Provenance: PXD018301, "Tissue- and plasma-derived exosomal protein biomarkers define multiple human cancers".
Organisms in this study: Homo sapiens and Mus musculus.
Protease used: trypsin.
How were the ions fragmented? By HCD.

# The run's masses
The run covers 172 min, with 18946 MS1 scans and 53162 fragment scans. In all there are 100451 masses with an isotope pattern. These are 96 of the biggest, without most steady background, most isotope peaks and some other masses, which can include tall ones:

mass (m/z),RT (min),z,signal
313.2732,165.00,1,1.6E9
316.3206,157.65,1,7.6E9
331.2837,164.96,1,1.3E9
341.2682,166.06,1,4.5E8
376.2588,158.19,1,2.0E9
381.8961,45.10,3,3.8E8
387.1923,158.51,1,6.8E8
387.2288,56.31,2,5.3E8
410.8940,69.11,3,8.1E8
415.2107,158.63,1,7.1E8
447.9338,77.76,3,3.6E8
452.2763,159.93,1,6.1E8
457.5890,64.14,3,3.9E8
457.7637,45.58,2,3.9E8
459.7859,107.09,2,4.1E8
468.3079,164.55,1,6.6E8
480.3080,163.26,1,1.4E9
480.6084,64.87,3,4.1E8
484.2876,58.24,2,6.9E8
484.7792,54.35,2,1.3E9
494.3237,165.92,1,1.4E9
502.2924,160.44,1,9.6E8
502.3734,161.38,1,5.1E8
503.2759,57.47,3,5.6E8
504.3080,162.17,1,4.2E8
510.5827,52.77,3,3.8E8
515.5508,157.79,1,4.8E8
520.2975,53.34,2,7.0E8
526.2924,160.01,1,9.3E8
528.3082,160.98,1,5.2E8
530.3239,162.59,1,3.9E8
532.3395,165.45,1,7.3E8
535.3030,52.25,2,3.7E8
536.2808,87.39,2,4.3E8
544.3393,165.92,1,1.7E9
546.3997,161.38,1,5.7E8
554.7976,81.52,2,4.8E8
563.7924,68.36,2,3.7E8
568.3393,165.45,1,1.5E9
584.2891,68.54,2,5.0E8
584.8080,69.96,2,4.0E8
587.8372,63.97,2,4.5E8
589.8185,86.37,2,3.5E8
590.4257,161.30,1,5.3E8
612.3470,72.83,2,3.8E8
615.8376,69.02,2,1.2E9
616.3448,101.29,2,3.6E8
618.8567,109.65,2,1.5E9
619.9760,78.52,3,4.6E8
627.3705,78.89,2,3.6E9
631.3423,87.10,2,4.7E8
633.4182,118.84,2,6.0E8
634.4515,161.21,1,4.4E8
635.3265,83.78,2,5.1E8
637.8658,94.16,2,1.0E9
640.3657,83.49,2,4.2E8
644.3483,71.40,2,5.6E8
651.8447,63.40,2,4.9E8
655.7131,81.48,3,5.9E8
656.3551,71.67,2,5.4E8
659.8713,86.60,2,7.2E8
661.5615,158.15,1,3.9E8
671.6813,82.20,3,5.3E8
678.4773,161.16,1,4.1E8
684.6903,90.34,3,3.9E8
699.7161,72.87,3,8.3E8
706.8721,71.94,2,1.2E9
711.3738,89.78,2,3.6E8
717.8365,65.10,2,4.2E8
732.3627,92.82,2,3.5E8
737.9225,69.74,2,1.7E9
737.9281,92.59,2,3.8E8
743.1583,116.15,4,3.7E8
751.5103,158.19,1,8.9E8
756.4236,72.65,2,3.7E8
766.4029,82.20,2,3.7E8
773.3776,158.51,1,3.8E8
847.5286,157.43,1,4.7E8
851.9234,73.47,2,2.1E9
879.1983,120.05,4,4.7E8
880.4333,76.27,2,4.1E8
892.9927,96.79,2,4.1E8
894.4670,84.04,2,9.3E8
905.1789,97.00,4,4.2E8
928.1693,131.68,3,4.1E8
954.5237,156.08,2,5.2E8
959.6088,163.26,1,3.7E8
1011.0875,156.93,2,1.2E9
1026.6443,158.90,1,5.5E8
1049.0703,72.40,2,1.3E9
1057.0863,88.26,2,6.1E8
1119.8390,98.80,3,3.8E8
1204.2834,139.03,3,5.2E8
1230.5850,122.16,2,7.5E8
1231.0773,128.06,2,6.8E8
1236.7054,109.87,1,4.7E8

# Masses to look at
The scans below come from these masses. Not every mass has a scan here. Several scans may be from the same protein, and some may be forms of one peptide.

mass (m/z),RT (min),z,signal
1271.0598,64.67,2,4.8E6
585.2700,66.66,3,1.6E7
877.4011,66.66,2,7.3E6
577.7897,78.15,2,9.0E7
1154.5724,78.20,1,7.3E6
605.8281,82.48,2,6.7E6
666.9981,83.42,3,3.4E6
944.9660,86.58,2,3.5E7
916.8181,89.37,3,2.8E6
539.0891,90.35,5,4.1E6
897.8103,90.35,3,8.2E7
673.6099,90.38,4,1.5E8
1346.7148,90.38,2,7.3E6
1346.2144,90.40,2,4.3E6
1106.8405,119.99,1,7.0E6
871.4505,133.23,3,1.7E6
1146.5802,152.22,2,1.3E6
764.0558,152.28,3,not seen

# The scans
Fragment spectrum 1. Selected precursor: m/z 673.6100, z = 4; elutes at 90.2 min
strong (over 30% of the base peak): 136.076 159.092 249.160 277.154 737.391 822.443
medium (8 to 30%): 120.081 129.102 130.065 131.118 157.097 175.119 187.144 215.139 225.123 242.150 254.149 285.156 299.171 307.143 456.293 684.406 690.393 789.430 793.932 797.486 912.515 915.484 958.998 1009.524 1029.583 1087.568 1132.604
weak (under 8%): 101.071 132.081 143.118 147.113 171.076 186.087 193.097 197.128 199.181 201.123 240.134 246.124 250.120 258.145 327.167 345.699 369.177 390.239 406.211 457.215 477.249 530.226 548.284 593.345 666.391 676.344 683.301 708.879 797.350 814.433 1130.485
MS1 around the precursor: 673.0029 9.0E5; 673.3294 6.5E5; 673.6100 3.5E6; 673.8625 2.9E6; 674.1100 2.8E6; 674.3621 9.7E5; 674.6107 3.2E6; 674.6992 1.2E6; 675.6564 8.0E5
Possible sequences:
1. YILQGVTSWGLGC[+57.0215]ARPNKPGVYVR 99%
From: Plasminogen (PLG, P00747, Homo sapiens)
Marked peaks: 249.160 -> a2 | 136.076 -> immonium Y | 822.443 -> y15++ | 277.154 -> b2 | 737.391 -> y13++ | 159.092 -> immonium W | 1009.524 -> y18++ | 242.150 -> int(LQ) | 915.484 -> y16++ | 958.998 -> y17++ | 129.102 -> int(GV-CO) | 1087.568 -> y20++ | 175.119 -> y1 | 690.393 -> y6 | 299.171 -> int(LQG) | 793.932 -> y14++ | 285.156 -> int(QGV) | 254.149 -> int(PGV) | 157.097 -> int(GV) | 1029.583 -> y9 | 101.071 -> immonium Q | 201.123 -> int(VT) | 593.345 -> y5 | 186.087 -> int(QG) | 240.134 -> int(GVT-H2O) | 345.699 -> y6++ | 708.879 -> y12++ | 390.239 -> b3 | 258.145 -> int(GVT)
Likely co-fragmented peptide: NRDAPEGGFDAVLQAAVC[+57.0215]K (3+), giving 147.113 -> y1 | 307.143 -> y2 | 406.211 -> y3 | 457.215 -> b4 | 477.249 -> y4 | 548.284 -> y5 | 676.344 -> y6 | 789.430 -> y7 | 797.350 -> b8 | 1130.485 -> b11

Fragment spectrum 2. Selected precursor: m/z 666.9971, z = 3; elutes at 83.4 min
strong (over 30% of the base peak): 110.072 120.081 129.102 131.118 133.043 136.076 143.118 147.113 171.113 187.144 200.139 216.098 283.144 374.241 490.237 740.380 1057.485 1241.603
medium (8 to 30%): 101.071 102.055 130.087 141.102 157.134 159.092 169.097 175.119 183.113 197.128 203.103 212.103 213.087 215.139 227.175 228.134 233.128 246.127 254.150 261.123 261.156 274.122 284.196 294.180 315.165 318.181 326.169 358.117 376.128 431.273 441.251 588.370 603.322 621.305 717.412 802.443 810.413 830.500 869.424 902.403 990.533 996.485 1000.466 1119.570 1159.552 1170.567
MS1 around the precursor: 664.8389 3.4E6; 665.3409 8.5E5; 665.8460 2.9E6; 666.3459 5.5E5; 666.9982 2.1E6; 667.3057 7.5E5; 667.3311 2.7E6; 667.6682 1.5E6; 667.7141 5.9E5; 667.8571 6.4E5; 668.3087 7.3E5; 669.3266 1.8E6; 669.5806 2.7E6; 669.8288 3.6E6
Possible sequences:
1. VALC[+57.0215]SQVALGMEHLSNNR 99%
From: Inactive tyrosine-protein kinase 7 (Ptk7, Q8BKG3)
Marked peaks: 171.113 -> b2 | 143.118 -> a2 | 1057.485 -> y9 | 110.072 -> immonium H | 740.380 -> y6 | 490.237 -> y4 | 133.043 -> immonium C(cam) | 1241.603 -> y11 | 603.322 -> y5 | 1170.567 -> y10 | 175.119 -> y1 | 101.071 -> immonium Q | 376.128 -> int(C[+57.0215]SQ) | 869.424 -> y7 | 315.165 -> int(SQV) | 284.196 -> b3 | 358.117 -> int(C[+57.0215]SQ-H2O) | 621.305 -> y11++ | 1000.466 -> y8 | 102.055 -> immonium E

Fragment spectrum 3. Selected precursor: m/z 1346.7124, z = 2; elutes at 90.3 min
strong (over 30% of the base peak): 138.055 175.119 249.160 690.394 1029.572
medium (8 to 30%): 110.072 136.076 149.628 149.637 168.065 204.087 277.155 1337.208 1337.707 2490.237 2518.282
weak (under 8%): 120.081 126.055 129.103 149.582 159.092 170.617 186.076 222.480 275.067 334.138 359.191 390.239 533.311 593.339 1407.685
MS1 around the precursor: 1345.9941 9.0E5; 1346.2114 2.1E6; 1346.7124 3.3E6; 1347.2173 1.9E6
Possible sequences:
1. YILQGVTSWGLGC[+57.0215]ARPNKPGVYVR at M+1 90%
From: Plasminogen (PLG, P00747, Homo sapiens)
Marked peaks: 175.119 -> y1 | 690.394 -> y6 | 249.160 -> a2 | 136.076 -> immonium Y | 277.155 -> b2 | 1337.707 -> parent-NH3++ | 1337.208 -> parent-H2O++ | 390.239 -> b3 | 593.339 -> y5 | 159.092 -> immonium W

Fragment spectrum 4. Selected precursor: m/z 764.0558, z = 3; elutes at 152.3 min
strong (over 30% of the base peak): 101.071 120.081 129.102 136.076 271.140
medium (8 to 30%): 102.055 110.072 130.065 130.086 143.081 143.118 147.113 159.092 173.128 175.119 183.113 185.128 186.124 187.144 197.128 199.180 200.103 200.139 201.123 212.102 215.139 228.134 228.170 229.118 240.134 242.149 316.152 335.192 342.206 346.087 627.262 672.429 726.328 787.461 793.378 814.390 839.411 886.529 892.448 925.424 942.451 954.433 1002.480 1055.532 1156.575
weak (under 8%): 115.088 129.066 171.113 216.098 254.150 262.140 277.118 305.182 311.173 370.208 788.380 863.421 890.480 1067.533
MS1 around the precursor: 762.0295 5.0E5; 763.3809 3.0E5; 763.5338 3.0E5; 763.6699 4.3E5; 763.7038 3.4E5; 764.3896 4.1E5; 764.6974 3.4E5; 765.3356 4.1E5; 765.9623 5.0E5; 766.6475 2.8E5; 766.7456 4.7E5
Possible sequences:
1. QLESFYIQTLLDIVSDYDK 90%
From: Beta-hexosaminidase subunit alpha (Hexa, P29416)
Marked peaks: 120.081 -> immonium F | 136.076 -> immonium Y | 129.102 -> y1-H2O | 101.071 -> a1 | 147.113 -> y1 | 102.055 -> immonium E | 242.149 -> b2 | 130.086 -> y1-NH3 | 627.262 -> y5 | 726.328 -> y6 | 954.433 -> y8 | 839.411 -> y7 | 1067.533 -> y9 | 262.140 -> y2 | 863.421 -> b7-H2O

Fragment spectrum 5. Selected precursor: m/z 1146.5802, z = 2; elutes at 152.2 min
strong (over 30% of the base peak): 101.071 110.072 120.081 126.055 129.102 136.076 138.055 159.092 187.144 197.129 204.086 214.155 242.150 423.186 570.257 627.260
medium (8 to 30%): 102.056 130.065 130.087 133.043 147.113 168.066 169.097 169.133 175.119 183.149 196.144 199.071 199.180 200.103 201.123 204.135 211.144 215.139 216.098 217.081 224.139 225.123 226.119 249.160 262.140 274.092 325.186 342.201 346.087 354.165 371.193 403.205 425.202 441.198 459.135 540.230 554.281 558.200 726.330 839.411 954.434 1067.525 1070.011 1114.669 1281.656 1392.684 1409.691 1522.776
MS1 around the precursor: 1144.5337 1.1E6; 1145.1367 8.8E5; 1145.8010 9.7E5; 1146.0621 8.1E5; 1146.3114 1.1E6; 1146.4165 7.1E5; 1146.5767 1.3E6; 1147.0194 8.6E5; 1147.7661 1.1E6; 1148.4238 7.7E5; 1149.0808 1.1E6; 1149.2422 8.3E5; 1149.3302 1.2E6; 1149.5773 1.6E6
Possible sequences:
1. QLESFYIQTLLDIVSDYDK at M+2 99%
From: Beta-hexosaminidase subunit alpha (Hexa, P29416)
Marked peaks: 120.081 -> immonium F | 136.076 -> immonium Y | 129.102 -> y1-H2O | 627.260 -> y5 | 187.144 -> int(TL-CO) | 242.150 -> b2 | 197.129 -> int(TL-H2O) | 214.155 -> a2 | 101.071 -> a1 | 147.113 -> y1 | 225.123 -> b2-NH3 | 215.139 -> int(TL) | 726.330 -> y6 | 839.411 -> y7 | 425.202 -> y3 | 354.165 -> b3-NH3 | 1067.525 -> y9 | 199.071 -> int(ES-H2O) | 371.193 -> b3 | 102.056 -> immonium E | 954.434 -> y8 | 130.087 -> y1-NH3 | 441.198 -> b4-NH3 | 224.139 -> b2-H2O | 1281.656 -> y11 | 1392.684 -> y12-NH3 | 262.140 -> y2 | 540.230 -> y4 | 217.081 -> int(ES) | 342.201 -> int(LLD)

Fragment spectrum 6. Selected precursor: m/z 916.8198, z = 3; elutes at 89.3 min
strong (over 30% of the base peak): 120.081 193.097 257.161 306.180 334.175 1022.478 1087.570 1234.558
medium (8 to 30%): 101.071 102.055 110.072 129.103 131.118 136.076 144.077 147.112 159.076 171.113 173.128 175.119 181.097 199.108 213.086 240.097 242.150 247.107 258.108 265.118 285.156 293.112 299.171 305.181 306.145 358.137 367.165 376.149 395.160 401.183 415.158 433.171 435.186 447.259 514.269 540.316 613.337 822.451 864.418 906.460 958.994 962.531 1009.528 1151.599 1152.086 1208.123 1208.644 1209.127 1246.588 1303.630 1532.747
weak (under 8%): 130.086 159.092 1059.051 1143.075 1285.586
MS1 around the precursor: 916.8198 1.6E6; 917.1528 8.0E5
Possible sequences:
1. [+57.0215]-YILQGVTSWGLGC[+57.0215]ARPNKPGVYVR 30%
From: Plasminogen (PLG, P00747, Homo sapiens), if the peptide is right
Marked peaks: 306.180 -> a2 | 193.097 -> a1 | 334.175 -> b2 | 1087.570 -> y20++ | 257.161 -> y2-NH3 | 136.076 -> immonium Y | 1009.528 -> y18++ | 175.119 -> y1 | 285.156 -> int(QGV) | 1151.599 -> y21++ | 822.451 -> y15++ | 101.071 -> immonium Q | 958.994 -> y17++ | 299.171 -> int(LQG) | 447.259 -> b3 | 1208.123 -> y22++ | 159.092 -> immonium W | 1059.051 -> y19++ | 1143.075 -> y21-NH3++

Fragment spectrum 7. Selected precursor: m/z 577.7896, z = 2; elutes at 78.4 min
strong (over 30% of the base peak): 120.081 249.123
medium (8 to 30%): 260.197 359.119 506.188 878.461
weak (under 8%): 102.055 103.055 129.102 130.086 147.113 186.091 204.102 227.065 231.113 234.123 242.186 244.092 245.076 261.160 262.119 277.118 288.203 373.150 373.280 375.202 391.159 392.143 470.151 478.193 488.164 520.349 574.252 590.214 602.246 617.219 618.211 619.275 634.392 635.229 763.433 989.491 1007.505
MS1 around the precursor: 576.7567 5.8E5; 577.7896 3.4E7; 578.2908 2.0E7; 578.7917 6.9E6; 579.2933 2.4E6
Possible sequences:
1. FEDENFILK 99%
From: Peptidyl-prolyl cis-trans isomerase A (Ppia, P17742)
Marked peaks: 120.081 -> immonium F | 249.123 -> a2 | 506.188 -> int(DENF) | 878.461 -> y7 | 359.119 -> int(DEN) | 260.197 -> y2 | 147.113 -> y1 | 277.118 -> b2 | 129.102 -> y1-H2O | 1007.505 -> y8 | 130.086 -> y1-NH3 | 373.280 -> y3 | 102.055 -> immonium E | 245.076 -> int(ED) | 617.219 -> b5-H2O | 763.433 -> y6 | 635.229 -> b5 | 262.119 -> int(NF) | 520.349 -> y4 | 634.392 -> y5 | 234.123 -> int(NF-CO) | 375.202 -> int(NFI) | 391.159 -> int(ENF) | 392.143 -> b3 | 244.092 -> int(EN) | 989.491 -> y8-H2O | 261.160 -> int(FI) | 488.164 -> int(EDEN) | 227.065 -> int(ED-H2O) | 373.150 -> int(ENF-H2O) | 242.186 -> y2-H2O

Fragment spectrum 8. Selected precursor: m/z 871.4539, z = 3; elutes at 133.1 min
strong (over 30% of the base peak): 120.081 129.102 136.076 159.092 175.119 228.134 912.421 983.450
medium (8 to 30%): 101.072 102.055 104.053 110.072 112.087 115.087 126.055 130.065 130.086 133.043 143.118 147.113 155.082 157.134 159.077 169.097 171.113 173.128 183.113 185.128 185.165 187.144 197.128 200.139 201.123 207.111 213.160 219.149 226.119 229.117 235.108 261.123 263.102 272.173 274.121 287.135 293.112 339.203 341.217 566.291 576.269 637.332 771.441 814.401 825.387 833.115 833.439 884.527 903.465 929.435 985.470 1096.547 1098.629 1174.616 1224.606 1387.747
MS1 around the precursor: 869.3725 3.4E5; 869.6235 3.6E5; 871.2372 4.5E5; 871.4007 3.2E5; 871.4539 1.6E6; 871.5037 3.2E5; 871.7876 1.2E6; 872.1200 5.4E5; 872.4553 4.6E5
Possible sequences:
1. YLRLPQLVDM[+15.9949]AAQIASGMAYVER at M+1 50%
2. YLRLPQLVDMSAQIASGMAYVER at M+1 45%
From: Proto-oncogene tyrosine-protein kinase Src (SRC, P12931, Homo sapiens), if the peptide is right
Marked peaks, taking the likeliest candidate: 136.076 -> immonium Y | 175.119 -> y1 | 983.450 -> y9 | 912.421 -> y8 | 101.072 -> immonium Q | 825.387 -> y7 | 1096.547 -> y10 | 1098.629 -> b9 | 104.053 -> immonium M | 287.135 -> y2-NH3 | 884.527 -> b7 | 102.055 -> immonium E | 112.087 -> immonium R-NH3 | 341.217 -> int(QLV) | 771.441 -> b6 | 566.291 -> y4 | 339.203 -> int(LPQ) | 1224.606 -> y11 | 637.332 -> y5 | 1387.747 -> b12

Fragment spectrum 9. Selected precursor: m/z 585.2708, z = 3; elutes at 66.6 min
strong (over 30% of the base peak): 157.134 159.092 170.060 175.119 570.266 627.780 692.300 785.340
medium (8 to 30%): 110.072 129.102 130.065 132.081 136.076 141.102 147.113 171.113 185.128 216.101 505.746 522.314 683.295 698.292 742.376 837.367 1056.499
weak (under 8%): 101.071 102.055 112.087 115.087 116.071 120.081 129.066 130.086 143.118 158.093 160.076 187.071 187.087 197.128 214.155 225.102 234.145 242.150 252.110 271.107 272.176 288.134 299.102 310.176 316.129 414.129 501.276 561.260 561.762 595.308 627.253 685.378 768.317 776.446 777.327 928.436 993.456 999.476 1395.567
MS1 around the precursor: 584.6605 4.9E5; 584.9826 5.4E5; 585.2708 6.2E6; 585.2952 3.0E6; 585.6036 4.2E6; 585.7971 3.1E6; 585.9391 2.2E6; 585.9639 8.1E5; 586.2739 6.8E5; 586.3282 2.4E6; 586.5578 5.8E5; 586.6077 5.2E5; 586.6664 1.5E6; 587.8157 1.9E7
Possible sequences:
1. ALWEDEGVRAC[+57.0215]YER 99%
From: Guanine nucleotide-binding protein G(s) subunit alpha isoforms XLas (Gnas, Q6R0H7)
Marked peaks: 159.092 -> immonium W | 157.134 -> a2 | 785.340 -> y12++ | 692.300 -> y11++ | 570.266 -> y9++ | 175.119 -> y1 | 627.780 -> y10++ | 505.746 -> y8++ | 136.076 -> immonium Y | 185.128 -> b2 | 683.295 -> y11-H2O++ | 698.292 -> y5 | 837.367 -> y6-NH3 | 102.055 -> immonium E | 187.071 -> int(EG) | 316.129 -> int(WE) | 288.134 -> int(WE-CO) | 993.456 -> y8-NH3 | 112.087 -> immonium R-NH3 | 158.093 -> y1-NH3 | 561.762 -> y9-H2O++ 13C | 561.260 -> y9-H2O++ | 627.253 -> y4

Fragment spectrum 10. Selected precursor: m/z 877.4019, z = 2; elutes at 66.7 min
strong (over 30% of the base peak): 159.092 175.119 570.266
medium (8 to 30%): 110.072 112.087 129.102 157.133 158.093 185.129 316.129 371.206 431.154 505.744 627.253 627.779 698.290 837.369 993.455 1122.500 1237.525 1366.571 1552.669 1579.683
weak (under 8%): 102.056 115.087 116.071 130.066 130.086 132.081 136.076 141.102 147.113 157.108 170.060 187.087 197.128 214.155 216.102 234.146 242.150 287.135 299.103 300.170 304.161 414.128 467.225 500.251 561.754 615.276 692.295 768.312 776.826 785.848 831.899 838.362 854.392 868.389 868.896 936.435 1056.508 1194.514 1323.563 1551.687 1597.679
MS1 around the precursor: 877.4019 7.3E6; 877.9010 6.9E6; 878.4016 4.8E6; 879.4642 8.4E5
Same neutral mass as scan 9, at another charge and at about the same time. Recurring here: scan 9's b2, y1, y4, y5, y8++, y9++, y10++ and y11++.
Possible sequences:
1. ALWEDEGVRAC[+57.0215]YER 99%
From: Guanine nucleotide-binding protein G(s) subunit alpha isoforms XLas (Gnas, Q6R0H7)
Marked peaks: 159.092 -> immonium W | 175.119 -> y1 | 570.266 -> y9++ | 505.744 -> y8++ | 157.133 -> a2 | 698.290 -> y5 | 1237.525 -> y10-NH3 | 993.455 -> y8-NH3 | 1366.571 -> y11-NH3 | 1579.683 -> b13 | 837.369 -> y6-NH3 | 627.779 -> y10++ | 185.129 -> b2 | 371.206 -> b3 | 1122.500 -> y9-NH3 | 627.253 -> y4 | 112.087 -> immonium R-NH3 | 316.129 -> int(WE) | 431.154 -> int(WED) | 158.093 -> y1-NH3 | 1551.687 -> a13 | 868.896 -> parent-H2O++ 13C | 136.076 -> immonium Y | 1056.508 -> b9 | 300.170 -> int(LW) | 776.826 -> y12-NH3++ | 304.161 -> y2 | 467.225 -> y3 | 936.435 -> y7-NH3 | 868.389 -> parent-H2O++ | 102.056 -> immonium E | 561.754 -> y9-NH3++ | 157.108 -> y1-H2O | 287.135 -> y2-NH3 | 500.251 -> b4 | 854.392 -> y6 | 615.276 -> b5 | 692.295 -> y11++

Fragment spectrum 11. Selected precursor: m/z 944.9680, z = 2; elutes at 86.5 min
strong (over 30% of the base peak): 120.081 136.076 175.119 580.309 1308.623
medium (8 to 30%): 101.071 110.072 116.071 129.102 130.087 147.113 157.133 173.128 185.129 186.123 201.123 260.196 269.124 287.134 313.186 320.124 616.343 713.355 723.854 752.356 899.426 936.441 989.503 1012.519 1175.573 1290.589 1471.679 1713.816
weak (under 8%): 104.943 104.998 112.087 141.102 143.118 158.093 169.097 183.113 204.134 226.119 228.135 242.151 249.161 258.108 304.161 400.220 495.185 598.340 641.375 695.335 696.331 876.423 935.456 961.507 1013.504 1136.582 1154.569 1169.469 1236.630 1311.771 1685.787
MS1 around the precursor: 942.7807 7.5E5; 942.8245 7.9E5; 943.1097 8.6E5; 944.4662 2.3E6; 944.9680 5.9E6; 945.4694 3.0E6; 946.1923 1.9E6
Possible sequences:
1. SIYGEK[+57.0215]FEDENFILK 25%
2. SIYGE[+57.0215]KFEDENFILK 15%
From: Peptidyl-prolyl cis-trans isomerase A (Ppia, P17742), if the peptide is right
Marked peaks, taking the likeliest candidate: 136.076 -> immonium Y | 120.081 -> immonium F | 173.128 -> a2 | 129.102 -> y1-H2O | 147.113 -> y1 | 201.123 -> b2 | 989.503 -> y8-H2O | 260.196 -> y2 | 936.441 -> parent-NH3++ | 130.087 -> y1-NH3 | 1154.569 -> y9 | 1136.582 -> y9-H2O | 183.113 -> b2-H2O

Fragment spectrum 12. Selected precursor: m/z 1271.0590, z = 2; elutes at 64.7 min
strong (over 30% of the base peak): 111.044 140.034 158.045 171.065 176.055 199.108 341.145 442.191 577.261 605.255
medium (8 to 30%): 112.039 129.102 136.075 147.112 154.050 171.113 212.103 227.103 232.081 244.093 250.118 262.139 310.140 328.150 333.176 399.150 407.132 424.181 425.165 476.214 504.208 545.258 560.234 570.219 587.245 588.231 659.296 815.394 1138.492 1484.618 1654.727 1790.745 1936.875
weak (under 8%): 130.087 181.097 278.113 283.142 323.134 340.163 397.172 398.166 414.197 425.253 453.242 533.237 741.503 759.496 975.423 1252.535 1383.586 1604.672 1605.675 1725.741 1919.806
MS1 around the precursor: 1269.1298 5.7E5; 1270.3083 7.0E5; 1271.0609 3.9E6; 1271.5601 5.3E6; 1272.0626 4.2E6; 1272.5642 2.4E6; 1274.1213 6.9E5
Possible sequences:
1. TPENYPNAGLTMNYC[+57.0215]RNPDADK 99%
From: Plasminogen (PLG, P00747, Homo sapiens)
Marked peaks: 442.191 -> b4 | 577.261 -> a5 | 605.255 -> b5 | 341.145 -> int(PEN) | 199.108 -> b2 | 545.258 -> y5 | 1936.875 -> y17 | 171.113 -> a2 | 333.176 -> y3 | 310.140 -> b3-H2O | 587.245 -> b5-H2O | 227.103 -> int(PE) | 212.103 -> int(PN) | 425.165 -> b4-NH3 | 328.150 -> b3 | 136.075 -> immonium Y | 504.208 -> int(PENY) | 250.118 -> int(NY-CO) | 588.231 -> b5-NH3 | 399.150 -> int(PDAD) | 262.139 -> y2 | 1654.727 -> y14 | 424.181 -> b4-H2O | 147.112 -> y1 | 1138.492 -> y9 | 129.102 -> y1-H2O | 1484.618 -> y12 | 244.093 -> int(EN) | 815.394 -> y7 | 659.296 -> y6 | 130.087 -> y1-NH3 | 283.142 -> int(PNA) | 278.113 -> int(NY) | 398.166 -> int(NPDA) | 975.423 -> y8 | 1252.535 -> y10 | 1725.741 -> y15 | 1383.586 -> y11 | 323.134 -> int(PEN-H2O) | 453.242 -> int(PNAGL) | 414.197 -> a4 | 340.163 -> int(PNAG) | 181.097 -> b2-H2O

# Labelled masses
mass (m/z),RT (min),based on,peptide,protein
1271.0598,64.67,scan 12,TPENYPNAGLTMNYC[+57.0215]RNPDADK,PLG
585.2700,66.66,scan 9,ALWEDEGVRAC[+57.0215]YER,Gnas
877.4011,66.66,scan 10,ALWEDEGVRAC[+57.0215]YER,Gnas
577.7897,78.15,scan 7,FEDENFILK,Ppia
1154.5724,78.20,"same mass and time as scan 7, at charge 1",FEDENFILK,Ppia
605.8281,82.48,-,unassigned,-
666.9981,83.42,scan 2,VALC[+57.0215]SQVALGMEHLSNNR,Ptk7
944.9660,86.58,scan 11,SIYGEK[+57.0215]FEDENFILK (only a guess),"Ppia, if the peptide is right"
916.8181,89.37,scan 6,[+57.0215]-YILQGVTSWGLGC[+57.0215]ARPNKPGVYVR (only a guess),"PLG, if the peptide is right"
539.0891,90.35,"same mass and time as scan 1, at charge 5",YILQGVTSWGLGC[+57.0215]ARPNKPGVYVR,PLG
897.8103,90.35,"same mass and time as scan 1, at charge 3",YILQGVTSWGLGC[+57.0215]ARPNKPGVYVR,PLG
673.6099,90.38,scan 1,YILQGVTSWGLGC[+57.0215]ARPNKPGVYVR,PLG
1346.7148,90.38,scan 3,YILQGVTSWGLGC[+57.0215]ARPNKPGVYVR at M+1,PLG
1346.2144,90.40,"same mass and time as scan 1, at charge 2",YILQGVTSWGLGC[+57.0215]ARPNKPGVYVR,PLG
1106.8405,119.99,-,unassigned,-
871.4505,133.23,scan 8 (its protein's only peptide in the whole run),YLRLPQLVDM[+15.9949]AAQIASGMAYVER at M+1 (uncertain),"SRC, if the peptide is right (rests on one peptide)"
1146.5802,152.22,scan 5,QLESFYIQTLLDIVSDYDK at M+2,Hexa
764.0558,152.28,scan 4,QLESFYIQTLLDIVSDYDK,Hexa

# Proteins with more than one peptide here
- Scans 1, 3 and 12: 2 peptides of Plasminogen (PLG, P00747, Homo sapiens). These scans cover residues 412-433 and 772-795 of its 810 residues. Scan 6 may belong here too.